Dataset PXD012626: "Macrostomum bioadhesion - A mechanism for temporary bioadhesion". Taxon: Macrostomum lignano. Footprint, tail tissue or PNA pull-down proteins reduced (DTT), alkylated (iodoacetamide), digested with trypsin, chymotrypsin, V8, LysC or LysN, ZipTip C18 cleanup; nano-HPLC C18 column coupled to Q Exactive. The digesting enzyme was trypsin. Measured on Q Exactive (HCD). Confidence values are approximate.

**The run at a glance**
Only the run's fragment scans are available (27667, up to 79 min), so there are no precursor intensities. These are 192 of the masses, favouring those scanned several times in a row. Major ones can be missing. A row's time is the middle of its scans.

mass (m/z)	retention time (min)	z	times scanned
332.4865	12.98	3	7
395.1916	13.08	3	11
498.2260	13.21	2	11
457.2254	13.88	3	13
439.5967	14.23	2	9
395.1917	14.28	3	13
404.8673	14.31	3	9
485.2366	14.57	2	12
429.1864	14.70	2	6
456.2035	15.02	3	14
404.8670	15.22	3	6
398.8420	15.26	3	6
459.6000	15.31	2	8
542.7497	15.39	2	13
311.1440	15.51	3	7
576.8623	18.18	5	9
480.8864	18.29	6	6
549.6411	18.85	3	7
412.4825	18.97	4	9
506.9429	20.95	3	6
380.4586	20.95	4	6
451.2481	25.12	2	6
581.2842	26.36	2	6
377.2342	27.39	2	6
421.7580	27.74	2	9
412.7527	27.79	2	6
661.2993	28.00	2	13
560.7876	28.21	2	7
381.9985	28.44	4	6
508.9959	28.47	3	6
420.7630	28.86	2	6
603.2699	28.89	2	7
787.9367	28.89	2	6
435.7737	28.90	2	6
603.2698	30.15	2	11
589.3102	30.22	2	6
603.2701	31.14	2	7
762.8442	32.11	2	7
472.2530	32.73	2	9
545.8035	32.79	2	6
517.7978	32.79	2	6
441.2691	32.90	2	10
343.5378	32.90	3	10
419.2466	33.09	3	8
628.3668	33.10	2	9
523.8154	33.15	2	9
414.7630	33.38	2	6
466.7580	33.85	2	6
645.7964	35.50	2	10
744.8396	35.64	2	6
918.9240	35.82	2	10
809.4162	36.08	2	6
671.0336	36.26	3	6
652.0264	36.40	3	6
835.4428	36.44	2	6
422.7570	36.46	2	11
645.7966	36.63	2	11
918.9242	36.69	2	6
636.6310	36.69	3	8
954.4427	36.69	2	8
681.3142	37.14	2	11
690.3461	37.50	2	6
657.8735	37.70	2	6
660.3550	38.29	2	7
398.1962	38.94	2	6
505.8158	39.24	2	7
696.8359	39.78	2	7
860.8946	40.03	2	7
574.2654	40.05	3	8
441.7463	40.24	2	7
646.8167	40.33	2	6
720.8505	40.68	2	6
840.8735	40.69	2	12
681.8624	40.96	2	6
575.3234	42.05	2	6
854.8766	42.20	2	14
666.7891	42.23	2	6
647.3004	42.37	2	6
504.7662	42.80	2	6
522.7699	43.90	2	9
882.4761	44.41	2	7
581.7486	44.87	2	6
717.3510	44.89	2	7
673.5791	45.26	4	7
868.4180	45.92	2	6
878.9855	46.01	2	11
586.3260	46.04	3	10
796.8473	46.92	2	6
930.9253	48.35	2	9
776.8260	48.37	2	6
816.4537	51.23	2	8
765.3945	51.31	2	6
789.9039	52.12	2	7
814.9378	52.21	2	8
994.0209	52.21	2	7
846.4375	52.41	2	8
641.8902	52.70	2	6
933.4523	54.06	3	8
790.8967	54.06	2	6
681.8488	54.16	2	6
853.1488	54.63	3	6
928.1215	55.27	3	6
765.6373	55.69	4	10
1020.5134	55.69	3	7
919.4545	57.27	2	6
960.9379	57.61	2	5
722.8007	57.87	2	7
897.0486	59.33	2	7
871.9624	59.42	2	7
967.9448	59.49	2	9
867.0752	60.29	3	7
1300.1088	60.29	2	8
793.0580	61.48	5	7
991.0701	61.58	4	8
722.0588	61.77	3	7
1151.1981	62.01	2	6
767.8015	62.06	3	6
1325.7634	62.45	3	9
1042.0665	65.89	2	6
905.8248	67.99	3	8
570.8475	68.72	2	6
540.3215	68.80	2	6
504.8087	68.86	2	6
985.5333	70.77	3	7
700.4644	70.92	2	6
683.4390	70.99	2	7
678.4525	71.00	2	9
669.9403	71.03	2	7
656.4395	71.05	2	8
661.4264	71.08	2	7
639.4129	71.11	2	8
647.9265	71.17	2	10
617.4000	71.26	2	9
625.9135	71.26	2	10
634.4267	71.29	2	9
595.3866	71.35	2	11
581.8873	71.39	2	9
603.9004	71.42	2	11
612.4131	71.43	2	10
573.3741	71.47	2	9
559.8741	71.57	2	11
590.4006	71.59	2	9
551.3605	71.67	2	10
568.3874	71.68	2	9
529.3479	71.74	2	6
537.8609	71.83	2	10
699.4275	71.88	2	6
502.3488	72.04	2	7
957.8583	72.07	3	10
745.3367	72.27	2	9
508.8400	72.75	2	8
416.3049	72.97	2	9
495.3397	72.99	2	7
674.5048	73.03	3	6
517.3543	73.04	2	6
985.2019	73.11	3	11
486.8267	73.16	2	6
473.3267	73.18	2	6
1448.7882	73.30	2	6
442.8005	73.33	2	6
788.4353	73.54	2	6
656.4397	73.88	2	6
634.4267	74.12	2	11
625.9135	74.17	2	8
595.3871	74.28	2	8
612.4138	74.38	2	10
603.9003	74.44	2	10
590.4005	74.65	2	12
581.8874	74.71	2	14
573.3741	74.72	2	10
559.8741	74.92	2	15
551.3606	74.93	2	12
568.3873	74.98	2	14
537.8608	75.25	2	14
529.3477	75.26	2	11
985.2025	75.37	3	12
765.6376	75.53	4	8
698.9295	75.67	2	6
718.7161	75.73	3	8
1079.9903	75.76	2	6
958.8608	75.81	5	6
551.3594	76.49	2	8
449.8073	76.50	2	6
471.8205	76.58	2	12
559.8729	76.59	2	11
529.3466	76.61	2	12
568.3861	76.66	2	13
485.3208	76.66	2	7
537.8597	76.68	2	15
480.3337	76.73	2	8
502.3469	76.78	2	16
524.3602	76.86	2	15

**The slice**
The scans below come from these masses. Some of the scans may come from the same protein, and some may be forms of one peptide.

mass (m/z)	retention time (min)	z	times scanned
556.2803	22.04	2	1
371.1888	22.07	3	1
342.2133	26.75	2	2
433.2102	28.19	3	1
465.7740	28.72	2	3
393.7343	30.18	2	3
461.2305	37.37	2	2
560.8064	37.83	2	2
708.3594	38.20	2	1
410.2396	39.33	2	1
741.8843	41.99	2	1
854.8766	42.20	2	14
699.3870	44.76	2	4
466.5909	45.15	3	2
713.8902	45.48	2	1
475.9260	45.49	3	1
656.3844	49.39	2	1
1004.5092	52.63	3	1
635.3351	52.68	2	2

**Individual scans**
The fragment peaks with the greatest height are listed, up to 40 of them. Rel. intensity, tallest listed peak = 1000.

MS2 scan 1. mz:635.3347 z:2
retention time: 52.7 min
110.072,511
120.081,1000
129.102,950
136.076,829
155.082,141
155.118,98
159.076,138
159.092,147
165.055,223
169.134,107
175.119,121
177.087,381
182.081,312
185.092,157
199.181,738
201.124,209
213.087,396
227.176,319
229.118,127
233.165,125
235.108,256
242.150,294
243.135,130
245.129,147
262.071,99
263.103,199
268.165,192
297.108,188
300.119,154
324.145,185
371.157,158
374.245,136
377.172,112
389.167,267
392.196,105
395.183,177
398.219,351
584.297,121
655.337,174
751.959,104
Fragment ions:
177.09 y2 +SA
389.17 y4 +PD
227.18 b2 +LL
374.25 b3 +F
159.08 y2-H2O
371.16 y4-H2O
199.18 a2
300.12 internal PDS
395.18 internal HWA
398.22 internal FIH
584.30 internal FIHW
110.07 immonium H
120.08 immonium F
159.09 immonium W
Top hit: LLFIHWAPDSA, 0.45

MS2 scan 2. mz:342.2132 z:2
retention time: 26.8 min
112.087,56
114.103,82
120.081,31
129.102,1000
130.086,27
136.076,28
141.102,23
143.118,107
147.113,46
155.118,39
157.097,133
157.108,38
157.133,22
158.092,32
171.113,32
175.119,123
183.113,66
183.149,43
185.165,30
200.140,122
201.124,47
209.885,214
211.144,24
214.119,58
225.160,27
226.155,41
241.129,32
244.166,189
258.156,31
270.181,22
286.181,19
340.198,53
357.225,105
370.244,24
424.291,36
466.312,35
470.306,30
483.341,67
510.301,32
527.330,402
Fragment ions: no ion series assigned
Top hit: no reliable match

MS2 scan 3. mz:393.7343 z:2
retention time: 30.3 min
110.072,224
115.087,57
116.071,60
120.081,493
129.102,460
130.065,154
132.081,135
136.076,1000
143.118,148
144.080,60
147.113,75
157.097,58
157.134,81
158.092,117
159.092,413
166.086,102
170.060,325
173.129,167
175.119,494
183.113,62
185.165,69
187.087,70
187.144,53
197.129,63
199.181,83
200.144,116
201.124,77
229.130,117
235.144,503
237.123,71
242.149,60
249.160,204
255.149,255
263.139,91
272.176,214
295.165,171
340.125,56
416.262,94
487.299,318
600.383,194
Fragment ions:
175.12 y1 +R
416.26 y4 +AVA
487.30 y5 +A
600.38 y6 +L
158.09 y1-NH3
229.13 y2-NH3
272.18 a2
242.15 internal AAV
159.09 immonium W
Top hit: WLAAVAR, 0.99

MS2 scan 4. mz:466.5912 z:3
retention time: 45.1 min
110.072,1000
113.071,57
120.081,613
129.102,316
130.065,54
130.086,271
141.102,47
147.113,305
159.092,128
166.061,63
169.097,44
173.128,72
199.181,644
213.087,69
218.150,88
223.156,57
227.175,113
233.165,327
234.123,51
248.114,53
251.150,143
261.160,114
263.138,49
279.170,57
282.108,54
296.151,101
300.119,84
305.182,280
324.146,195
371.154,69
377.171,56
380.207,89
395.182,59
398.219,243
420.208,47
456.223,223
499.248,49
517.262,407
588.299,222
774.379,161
Fragment ions:
147.11 y1 +K
218.15 y2 +A
305.18 y3 +S
420.21 y4 +D
517.26 y5 +P
588.30 y6 +A
774.38 y7 +W
456.22 y8++ +H
227.18 b2 +LL
129.10 y1-H2O
130.09 y1-NH3
499.25 y5-H2O
199.18 a2
141.10 internal AP-CO
169.10 internal AP
213.09 internal PD
223.16 internal IH-CO
233.17 internal LF-CO
251.15 internal IH
261.16 internal LF
282.11 internal PDS-H2O
296.15 internal HW-CO
300.12 internal PDS
324.15 internal HW
371.15 internal APDS
395.18 internal HWA
398.22 internal FIH
110.07 immonium H
120.08 immonium F
159.09 immonium W
Top hit: LLFIHWAPDSAK, 0.99

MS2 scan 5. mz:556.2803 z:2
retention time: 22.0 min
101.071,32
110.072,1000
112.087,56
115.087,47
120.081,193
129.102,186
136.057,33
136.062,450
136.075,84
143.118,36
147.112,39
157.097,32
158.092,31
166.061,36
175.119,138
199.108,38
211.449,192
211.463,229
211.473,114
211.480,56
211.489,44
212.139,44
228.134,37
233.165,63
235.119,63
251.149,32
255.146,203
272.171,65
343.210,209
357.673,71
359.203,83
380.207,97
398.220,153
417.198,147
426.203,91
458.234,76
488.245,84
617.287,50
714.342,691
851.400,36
Fragment ions:
175.12 y1 +R
272.17 y2 +P
359.20 y3 +S
488.25 y4 +E
617.29 y5 +E
714.34 y6 +P
357.67 y6++
851.40 y7 +H
426.20 y7++
398.22 b3 +FLH
158.09 y1-NH3
255.15 y2-NH3
417.20 y7-H2O++
380.21 b3-H2O
233.17 a2
235.12 internal HP
251.15 internal LH
110.07 immonium H
112.09 immonium R-NH3
120.08 immonium F
Top hit: FLHPEESPR, 0.99

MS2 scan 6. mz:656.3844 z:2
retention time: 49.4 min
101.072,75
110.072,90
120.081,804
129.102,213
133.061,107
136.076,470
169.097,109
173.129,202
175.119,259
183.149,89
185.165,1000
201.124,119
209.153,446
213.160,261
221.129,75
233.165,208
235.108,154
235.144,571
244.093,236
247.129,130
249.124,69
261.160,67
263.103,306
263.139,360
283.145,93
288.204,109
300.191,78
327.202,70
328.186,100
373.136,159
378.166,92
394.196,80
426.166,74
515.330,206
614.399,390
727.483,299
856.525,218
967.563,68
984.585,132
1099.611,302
Fragment ions:
175.12 y1 +R
288.20 y2 +L
515.33 y4 +NI
614.40 y5 +V
727.48 y6 +I
856.53 y7 +E
984.59 y8 +Q
1099.61 y9 +D
213.16 b2 +LV
328.19 b3 +D
967.56 y8-NH3
185.17 a2
300.19 a3
327.20 internal IVN
373.14 internal DQE
101.07 immonium Q
Top hit: LVDQEIVNILR, 0.99

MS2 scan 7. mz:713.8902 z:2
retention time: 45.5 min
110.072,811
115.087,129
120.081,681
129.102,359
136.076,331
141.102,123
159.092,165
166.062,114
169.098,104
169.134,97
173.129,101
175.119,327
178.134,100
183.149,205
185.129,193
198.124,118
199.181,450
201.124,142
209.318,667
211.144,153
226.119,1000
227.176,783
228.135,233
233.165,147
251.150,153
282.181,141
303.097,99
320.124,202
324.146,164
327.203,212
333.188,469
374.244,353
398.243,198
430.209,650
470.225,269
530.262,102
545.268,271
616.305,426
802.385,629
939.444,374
Fragment ions:
175.12 y1 +R
333.19 y3 +SA
545.27 y5 +PD
616.31 y6 +A
802.39 y7 +W
939.44 y8 +H
470.23 y8++
227.18 b2 +LL
374.24 b3 +F
430.21 y4-H2O
199.18 a2
141.10 internal AP-CO
169.10 internal AP
251.15 internal IH
324.15 internal HW
110.07 immonium H
120.08 immonium F
159.09 immonium W
Top hit: LLFIHWAPDSAR with an M+1 precursor, 0.99

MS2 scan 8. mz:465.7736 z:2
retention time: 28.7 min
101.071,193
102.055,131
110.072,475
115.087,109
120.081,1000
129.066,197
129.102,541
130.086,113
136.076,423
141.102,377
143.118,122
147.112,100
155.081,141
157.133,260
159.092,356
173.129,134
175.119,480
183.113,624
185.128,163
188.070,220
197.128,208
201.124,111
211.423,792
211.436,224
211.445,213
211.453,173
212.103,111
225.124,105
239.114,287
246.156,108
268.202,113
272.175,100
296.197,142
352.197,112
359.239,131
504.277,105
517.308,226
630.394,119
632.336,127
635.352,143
Fragment ions:
175.12 y1 +R
246.16 y2 +A
359.24 y3 +L
517.31 y5 +SA
630.39 y6 +L
129.07 b2 +AG
101.07 a2
Top hit: AGATLSALAR, 0.85

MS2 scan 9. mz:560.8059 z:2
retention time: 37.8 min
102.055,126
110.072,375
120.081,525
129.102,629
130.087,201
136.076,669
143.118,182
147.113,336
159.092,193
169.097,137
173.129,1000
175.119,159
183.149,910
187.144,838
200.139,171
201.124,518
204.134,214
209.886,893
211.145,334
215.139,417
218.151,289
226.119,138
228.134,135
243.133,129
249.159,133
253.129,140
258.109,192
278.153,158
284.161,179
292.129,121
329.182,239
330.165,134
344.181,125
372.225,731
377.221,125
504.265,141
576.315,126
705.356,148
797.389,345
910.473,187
Fragment ions:
147.11 y1 +K
204.13 y2 +G
372.23 y4 +PA
576.32 y6 +GF
705.36 y7 +E
201.12 b2 +SL
129.10 y1-H2O
130.09 y1-NH3
344.18 y7-H2O++
284.16 b3-H2O
173.13 a2
226.12 internal PAG
102.06 immonium E
120.08 immonium F
Top hit: SLTIEGFPAGK with an M+1 precursor, 0.99

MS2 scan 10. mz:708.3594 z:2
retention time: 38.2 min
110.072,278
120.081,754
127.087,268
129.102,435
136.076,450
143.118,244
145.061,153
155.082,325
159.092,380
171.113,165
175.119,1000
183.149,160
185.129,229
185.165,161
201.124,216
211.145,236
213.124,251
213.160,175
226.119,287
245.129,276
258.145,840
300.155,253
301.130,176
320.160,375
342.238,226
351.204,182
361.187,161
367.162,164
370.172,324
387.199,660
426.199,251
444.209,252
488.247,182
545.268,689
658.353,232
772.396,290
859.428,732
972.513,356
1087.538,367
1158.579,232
Fragment ions:
175.12 y1 +R
387.20 y3 +PD
488.25 y4 +T
545.27 y5 +G
658.35 y6 +I
772.40 y7 +N
859.43 y8 +S
972.51 y9 +L
1087.54 y10 +D
1158.58 y11 +A
145.06 b2 +SG
258.15 b3 +L
444.21 b5 +AD
370.17 y3-NH3
426.20 b5-H2O
143.12 internal GL-CO
171.11 internal GL
185.13 internal LA
201.12 internal LS
300.16 internal LAD
Top hit: SGLADLSNIGTPDR, 0.99

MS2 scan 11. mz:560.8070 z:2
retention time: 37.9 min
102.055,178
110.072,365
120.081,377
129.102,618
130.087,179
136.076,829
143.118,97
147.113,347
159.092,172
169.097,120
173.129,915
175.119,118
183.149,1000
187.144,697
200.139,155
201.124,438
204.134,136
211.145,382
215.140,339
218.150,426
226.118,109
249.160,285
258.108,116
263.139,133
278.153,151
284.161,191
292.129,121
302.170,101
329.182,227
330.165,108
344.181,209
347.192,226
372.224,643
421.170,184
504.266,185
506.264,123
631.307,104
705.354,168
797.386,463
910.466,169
Fragment ions:
147.11 y1 +K
204.13 y2 +G
372.22 y4 +PA
705.35 y7 +EGF
201.12 b2 +SL
302.17 b3 +T
129.10 y1-H2O
130.09 y1-NH3
344.18 y7-H2O++
284.16 b3-H2O
173.13 a2
226.12 internal PAG
102.06 immonium E
120.08 immonium F
Top hit: SLTIEGFPAGK with an M+1 precursor, 0.99

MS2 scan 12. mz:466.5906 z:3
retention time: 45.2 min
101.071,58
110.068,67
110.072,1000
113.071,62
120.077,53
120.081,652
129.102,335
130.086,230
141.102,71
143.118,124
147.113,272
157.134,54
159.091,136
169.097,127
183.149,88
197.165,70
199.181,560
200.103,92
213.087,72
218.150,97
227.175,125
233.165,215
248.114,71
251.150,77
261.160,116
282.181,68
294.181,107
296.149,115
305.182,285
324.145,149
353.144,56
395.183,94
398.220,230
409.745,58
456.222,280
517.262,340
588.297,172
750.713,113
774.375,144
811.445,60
Same precursor as scan 4 and at about the same time. Shared peaks include that scan's b2, y1, y2, y3, y5, y6, y7 and y8++.
Fragment ions:
147.11 y1 +K
218.15 y2 +A
305.18 y3 +S
517.26 y5 +PD
588.30 y6 +A
774.38 y7 +W
456.22 y8++ +H
227.18 b2 +LL
129.10 y1-H2O
130.09 y1-NH3
199.18 a2
141.10 internal AP-CO
169.10 internal AP
213.09 internal PD
233.17 internal LF-CO
251.15 internal IH
261.16 internal LF
296.15 internal HW-CO
324.15 internal HW
395.18 internal HWA
398.22 internal FIH
110.07 immonium H
120.08 immonium F
159.09 immonium W
Top hit: LLFIHWAPDSAK, 0.99

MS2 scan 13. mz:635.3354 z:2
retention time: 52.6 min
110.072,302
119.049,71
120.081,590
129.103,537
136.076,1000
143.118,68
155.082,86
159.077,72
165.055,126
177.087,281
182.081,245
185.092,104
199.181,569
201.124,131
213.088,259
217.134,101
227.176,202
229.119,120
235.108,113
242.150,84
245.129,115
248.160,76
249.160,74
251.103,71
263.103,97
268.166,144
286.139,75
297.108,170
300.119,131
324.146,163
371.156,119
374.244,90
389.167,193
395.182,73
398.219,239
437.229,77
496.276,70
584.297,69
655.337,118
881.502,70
Against scan 12, the neutral mass is about 128.09 Da lighter. Shared peaks include that scan's b2. Moved by the same mass: that scan's y3 to 177.09 (y2 here), y5 to 389.17 (y4 here).
Fragment ions:
177.09 y2 +SA
389.17 y4 +PD
227.18 b2 +LL
374.24 b3 +F
881.50 b7
159.08 y2-H2O
371.16 y4-H2O
199.18 a2
300.12 internal PDS
395.18 internal HWA
398.22 internal FIH
437.23 internal IHW
584.30 internal FIHW
110.07 immonium H
120.08 immonium F
Top hit: LLFIHWAPDSA, 0.60

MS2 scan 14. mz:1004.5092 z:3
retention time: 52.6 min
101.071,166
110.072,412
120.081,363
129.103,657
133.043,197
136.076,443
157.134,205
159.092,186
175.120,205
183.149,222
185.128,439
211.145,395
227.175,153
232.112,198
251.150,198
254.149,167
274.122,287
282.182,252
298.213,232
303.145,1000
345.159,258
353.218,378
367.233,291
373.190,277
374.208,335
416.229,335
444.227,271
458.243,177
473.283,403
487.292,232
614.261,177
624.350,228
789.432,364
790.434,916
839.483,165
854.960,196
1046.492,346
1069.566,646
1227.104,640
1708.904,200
Fragment ions:
175.12 y1 +R
473.28 y5
1069.57 y11
185.13 b2 +LA
298.21 b3 +L
458.24 b4 +C[+57.0215]
157.13 a2
133.04 immonium C(cam)
Top hit: LALC[+57.0215]VPLC[+57.0215]ENMPDGAAVKPGDVIDLAGGR with an M+3 precursor, 0.55

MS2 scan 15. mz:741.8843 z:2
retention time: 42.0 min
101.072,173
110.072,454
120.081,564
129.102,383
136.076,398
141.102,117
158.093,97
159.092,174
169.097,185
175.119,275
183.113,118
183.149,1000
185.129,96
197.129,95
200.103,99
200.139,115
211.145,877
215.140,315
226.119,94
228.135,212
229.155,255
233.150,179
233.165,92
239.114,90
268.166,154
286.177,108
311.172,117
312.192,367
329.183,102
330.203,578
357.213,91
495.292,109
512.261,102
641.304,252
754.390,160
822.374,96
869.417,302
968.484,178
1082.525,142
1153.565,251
Fragment ions:
233.15 y2 +LT
330.20 y3 +P
512.26 b4
641.30 b5 +E
754.39 b6 +L
869.42 b7 +D
968.48 b8 +V
1082.53 b9 +N
1153.57 b10 +A
215.14 y2-H2O
312.19 y3-H2O
233.17 a2
141.10 internal AP-CO
169.10 internal AP
183.15 internal PL-CO
211.15 internal PL
110.07 immonium H
120.08 immonium F
Top hit: LFNHELDVNAPLT, 0.99

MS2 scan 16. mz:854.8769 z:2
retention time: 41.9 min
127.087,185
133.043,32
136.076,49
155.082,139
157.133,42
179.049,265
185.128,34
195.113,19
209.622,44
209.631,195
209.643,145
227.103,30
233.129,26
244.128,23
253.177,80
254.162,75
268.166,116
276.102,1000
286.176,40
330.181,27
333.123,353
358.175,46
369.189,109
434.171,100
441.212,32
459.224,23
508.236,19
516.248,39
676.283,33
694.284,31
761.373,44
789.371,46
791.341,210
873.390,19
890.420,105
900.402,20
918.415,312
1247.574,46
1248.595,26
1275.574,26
Fragment ions: no ion series assigned
Top hit: no peptide assigned

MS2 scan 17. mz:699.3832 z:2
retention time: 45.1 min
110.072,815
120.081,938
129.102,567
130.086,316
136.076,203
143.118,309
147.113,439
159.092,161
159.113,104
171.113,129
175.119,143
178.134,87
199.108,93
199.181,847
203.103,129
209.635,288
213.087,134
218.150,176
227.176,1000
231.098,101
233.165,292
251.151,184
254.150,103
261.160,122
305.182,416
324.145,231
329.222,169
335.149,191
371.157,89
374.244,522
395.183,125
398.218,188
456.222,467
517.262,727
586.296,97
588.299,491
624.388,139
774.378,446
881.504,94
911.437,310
Same neutral mass as scan 4, at another charge and at about the same time. Shared peaks include scan 4's b2, y1, y2, y3, y5, y6, y7 and y8++.
Fragment ions:
147.11 y1 +K
218.15 y2 +A
305.18 y3 +S
517.26 y5 +PD
588.30 y6 +A
774.38 y7 +W
911.44 y8 +H
456.22 y8++
586.30 y10++ +FI
227.18 b2 +LL
374.24 b3 +F
624.39 b5 +IH
881.50 b7 +WA
129.10 y1-H2O
130.09 y1-NH3
199.18 a2
213.09 internal PD
233.17 internal LF-CO
251.15 internal IH
261.16 internal LF
324.15 internal HW
371.16 internal APDS
395.18 internal HWA
398.22 internal FIH
110.07 immonium H
120.08 immonium F
159.09 immonium W
Top hit: LLFIHWAPDSAK, 0.99

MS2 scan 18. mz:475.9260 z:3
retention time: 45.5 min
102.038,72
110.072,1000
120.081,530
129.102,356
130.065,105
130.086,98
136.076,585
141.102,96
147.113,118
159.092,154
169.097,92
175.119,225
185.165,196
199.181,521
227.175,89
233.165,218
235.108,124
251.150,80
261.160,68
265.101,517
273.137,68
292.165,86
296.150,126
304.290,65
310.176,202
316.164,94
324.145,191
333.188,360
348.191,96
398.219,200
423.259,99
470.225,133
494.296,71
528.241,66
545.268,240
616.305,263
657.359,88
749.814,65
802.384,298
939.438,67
Fragment ions:
175.12 y1 +R
333.19 y3 +SA
545.27 y5 +PD
273.14 y5++
616.31 y6 +A
802.38 y7 +W
939.44 y8 +H
470.23 y8++
227.18 b2 +LL
316.16 y3-NH3
528.24 y5-NH3
199.18 a2
141.10 internal AP-CO
169.10 internal AP
233.17 internal LF-CO
251.15 internal IH
261.16 internal LF
296.15 internal HW-CO
324.15 internal HW
398.22 internal FIH
110.07 immonium H
120.08 immonium F
159.09 immonium W
Top hit: LLFIHWAPDSAR, 0.99

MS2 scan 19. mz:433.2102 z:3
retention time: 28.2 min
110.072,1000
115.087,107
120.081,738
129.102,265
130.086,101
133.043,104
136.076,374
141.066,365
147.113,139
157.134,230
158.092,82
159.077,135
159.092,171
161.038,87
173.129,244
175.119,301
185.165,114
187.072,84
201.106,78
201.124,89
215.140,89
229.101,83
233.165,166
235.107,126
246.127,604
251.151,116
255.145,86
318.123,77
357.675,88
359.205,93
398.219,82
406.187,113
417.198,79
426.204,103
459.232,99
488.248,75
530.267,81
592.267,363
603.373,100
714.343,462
Against scan 5, this peptide measures about 186.06 Da heavier. The peaks in common include that scan's y1, y3, y4, y6, y6++ and y7++.
Fragment ions:
175.12 y1 +R
359.21 y3 +SP
488.25 y4 +E
714.34 y6 +PE
357.68 y6++
426.20 y7++ +H
187.07 b2 +AD
158.09 y1-NH3
255.15 y2-NH3
417.20 y7-H2O++
159.08 a2
251.15 internal LH
398.22 internal FLH
110.07 immonium H
120.08 immonium F
Top hit: ADFLHPEESPR, 0.99

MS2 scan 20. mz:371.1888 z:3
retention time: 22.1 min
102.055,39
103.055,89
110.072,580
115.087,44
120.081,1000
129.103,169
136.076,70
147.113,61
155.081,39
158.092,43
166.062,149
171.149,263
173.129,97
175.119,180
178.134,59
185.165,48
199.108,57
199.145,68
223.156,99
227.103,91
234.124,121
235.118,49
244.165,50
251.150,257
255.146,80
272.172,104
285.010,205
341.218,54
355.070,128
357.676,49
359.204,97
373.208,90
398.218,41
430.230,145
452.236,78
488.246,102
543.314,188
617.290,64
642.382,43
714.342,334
The same neutral mass as scan 5, at another charge and at about the same time. Recurring here: scan 5's b3, y1, y2, y3, y4, y5, y6 and y6++.
Fragment ions:
175.12 y1 +R
272.17 y2 +P
359.20 y3 +S
488.25 y4 +E
617.29 y5 +E
714.34 y6 +P
357.68 y6++
398.22 b3 +FLH
158.09 y1-NH3
255.15 y2-NH3
199.11 internal PE-CO
223.16 internal LH-CO
227.10 internal PE
235.12 internal HP
251.15 internal LH
102.06 immonium E
110.07 immonium H
120.08 immonium F
Top hit: FLHPEESPR, 0.99

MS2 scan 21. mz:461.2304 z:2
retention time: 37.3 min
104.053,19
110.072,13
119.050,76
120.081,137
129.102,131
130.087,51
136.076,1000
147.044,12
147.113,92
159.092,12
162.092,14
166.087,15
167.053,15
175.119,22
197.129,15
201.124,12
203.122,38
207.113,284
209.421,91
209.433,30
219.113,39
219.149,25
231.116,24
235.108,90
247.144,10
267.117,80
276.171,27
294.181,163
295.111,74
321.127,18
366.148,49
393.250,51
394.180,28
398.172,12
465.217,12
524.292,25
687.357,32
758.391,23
Fragment ions:
147.11 y1 +K
294.18 y2 +F
393.25 y3 +V
524.29 y4 +M
687.36 y5 +Y
758.39 y6 +A
235.11 b2 +YA
398.17 b3 +Y
129.10 y1-H2O
130.09 y1-NH3
276.17 y2-H2O
207.11 a2
203.12 internal MV-CO
219.15 internal VF-CO
231.12 internal MV
247.14 internal VF
267.12 internal YM-CO
295.11 internal YM
366.15 internal AYM
394.18 internal YMV
465.22 internal AYMV
104.05 immonium M
120.08 immonium F
136.08 immonium Y
Top hit: YAYMVFK, 0.99

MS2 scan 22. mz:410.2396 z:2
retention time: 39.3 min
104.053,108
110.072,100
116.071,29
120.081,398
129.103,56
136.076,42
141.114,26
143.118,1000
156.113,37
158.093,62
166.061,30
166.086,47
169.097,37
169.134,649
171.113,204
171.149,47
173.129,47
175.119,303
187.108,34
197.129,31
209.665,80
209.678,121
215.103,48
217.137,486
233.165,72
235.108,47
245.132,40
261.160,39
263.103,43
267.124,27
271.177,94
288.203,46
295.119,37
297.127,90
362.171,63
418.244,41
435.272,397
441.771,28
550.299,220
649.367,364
Fragment ions:
175.12 y1 +R
288.20 y2 +L
435.27 y3 +F
550.30 y4 +D
649.37 y5 +V
171.11 b2 +AV
158.09 y1-NH3
271.18 y2-NH3
418.24 y3-NH3
143.12 a2
187.11 internal VD-CO
215.10 internal VD
233.17 internal FL-CO
235.11 internal DF-CO
261.16 internal FL
263.10 internal DF
362.17 internal VDF
120.08 immonium F
Top hit: AVVDFLR, 0.90

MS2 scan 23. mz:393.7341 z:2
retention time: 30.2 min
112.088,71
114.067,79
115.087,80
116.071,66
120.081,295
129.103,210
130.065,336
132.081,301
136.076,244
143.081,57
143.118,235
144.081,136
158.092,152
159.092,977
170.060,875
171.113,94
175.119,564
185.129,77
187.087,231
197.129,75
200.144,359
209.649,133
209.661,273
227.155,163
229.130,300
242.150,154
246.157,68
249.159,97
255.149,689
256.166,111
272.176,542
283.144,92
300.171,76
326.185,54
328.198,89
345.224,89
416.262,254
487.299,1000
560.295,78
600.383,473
Same precursor as scan 3 and at about the same time. Shared peaks include that scan's y1, y4, y5 and y6.
Fragment ions:
175.12 y1 +R
246.16 y2 +A
345.22 y3 +V
416.26 y4 +A
487.30 y5 +A
600.38 y6 +L
300.17 b2 +WL
158.09 y1-NH3
229.13 y2-NH3
328.20 y3-NH3
272.18 a2
115.09 internal AA-CO
143.08 internal AA
143.12 internal AV-CO
171.11 internal AV
185.13 internal LA
242.15 internal AAV
256.17 internal LAA
112.09 immonium R-NH3
159.09 immonium W
Top hit: WLAAVAR, 0.99

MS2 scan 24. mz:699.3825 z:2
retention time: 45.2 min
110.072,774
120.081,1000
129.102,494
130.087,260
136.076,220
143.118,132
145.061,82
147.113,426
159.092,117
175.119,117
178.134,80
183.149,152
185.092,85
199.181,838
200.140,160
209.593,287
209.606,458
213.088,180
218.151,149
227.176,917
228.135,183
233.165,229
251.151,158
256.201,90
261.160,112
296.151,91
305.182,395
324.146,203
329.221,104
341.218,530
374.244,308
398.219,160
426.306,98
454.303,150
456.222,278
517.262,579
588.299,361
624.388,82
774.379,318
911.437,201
The same neutral mass as scan 12, at another charge and at about the same time. The peaks in common include that scan's b2, y1, y2, y3, y5, y6, y7 and y8++.
Fragment ions:
147.11 y1 +K
218.15 y2 +A
305.18 y3 +S
517.26 y5 +PD
588.30 y6 +A
774.38 y7 +W
911.44 y8 +H
456.22 y8++
227.18 b2 +LL
374.24 b3 +F
624.39 b5 +IH
129.10 y1-H2O
130.09 y1-NH3
200.14 y2-H2O
199.18 a2
185.09 internal PD-CO
213.09 internal PD
233.17 internal LF-CO
251.15 internal IH
261.16 internal LF
296.15 internal HW-CO
324.15 internal HW
398.22 internal FIH
110.07 immonium H
120.08 immonium F
159.09 immonium W
Top hit: LLFIHWAPDSAK, 0.99

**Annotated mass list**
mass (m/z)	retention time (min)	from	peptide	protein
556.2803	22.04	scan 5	FLHPEESPR	Reticulocalbin-3 (A0A1I8GET2)
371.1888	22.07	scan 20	FLHPEESPR	Reticulocalbin-3 (A0A1I8GET2)
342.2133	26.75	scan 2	not assigned	-
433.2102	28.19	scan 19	ADFLHPEESPR	Reticulocalbin-3 (A0A1I8GET2)
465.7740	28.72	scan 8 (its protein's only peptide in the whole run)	AGATLSALAR	Uncharacterized protein (A0A267DY41) (rests on one peptide)
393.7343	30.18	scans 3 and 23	WLAAVAR	Reticulocalbin-3 (A0A1I8GET2)
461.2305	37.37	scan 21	YAYMVFK	ADF-H domain-containing protein (A0A267G9N6)
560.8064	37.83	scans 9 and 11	SLTIEGFPAGK with an M+1 precursor	Cytosol aminopeptidase domain-containing protein (A0A267E831)
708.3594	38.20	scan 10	SGLADLSNIGTPDR	Cytosol aminopeptidase domain-containing protein (A0A267E831)
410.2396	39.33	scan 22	AVVDFLR	Cytosol aminopeptidase domain-containing protein (A0A267E831)
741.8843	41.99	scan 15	LFNHELDVNAPLT	Reticulocalbin-3 (A0A1I8GET2)
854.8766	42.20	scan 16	not assigned	-
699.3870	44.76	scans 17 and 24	LLFIHWAPDSAK	a variant or close relative of ADF-H domain-containing protein (A0A267G9N6)
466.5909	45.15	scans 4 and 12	LLFIHWAPDSAK	a variant or close relative of ADF-H domain-containing protein (A0A267G9N6)
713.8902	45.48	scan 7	LLFIHWAPDSAR with an M+1 precursor	ADF-H domain-containing protein (A0A267G9N6)
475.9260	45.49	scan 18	LLFIHWAPDSAR	ADF-H domain-containing protein (A0A267G9N6)
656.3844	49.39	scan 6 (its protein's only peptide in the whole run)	LVDQEIVNILR	Ras-related protein Rab (A0A1I8HA39) (rests on one peptide)
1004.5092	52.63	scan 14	LALC[+57.0215]VPLC[+57.0215]ENMPDGAAVKPGDVIDLAGGR with an M+3 precursor (uncertain)	Cytosol aminopeptidase domain-containing protein (A0A267E831), if the peptide is right
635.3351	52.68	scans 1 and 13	LLFIHWAPDSA (uncertain)	ADF-H domain-containing protein (A0A267G9N6), if the peptide is right

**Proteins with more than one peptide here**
- Scans 3, 5, 15, 19, 20 and 23: 4 peptides of Reticulocalbin-3 (A0A1I8GET2). These scans cover residues 119-125, 141-153 and 207-217 of its 441 residues.
- Scans 4, 7, 12, 17, 18, 21 and 24: 3 peptides of ADF-H domain-containing protein (BOX15_Mlig024657g1, A0A267G9N6) or of its close relatives. Scans 1 and 13 may belong here too.
- Scans 9, 10, 11 and 22: 3 peptides of Cytosol aminopeptidase domain-containing protein (BOX15_Mlig030577g2, A0A267E831). These scans cover residues 529-542 and 593-610 of its 610 residues. Scan 14 may belong here too.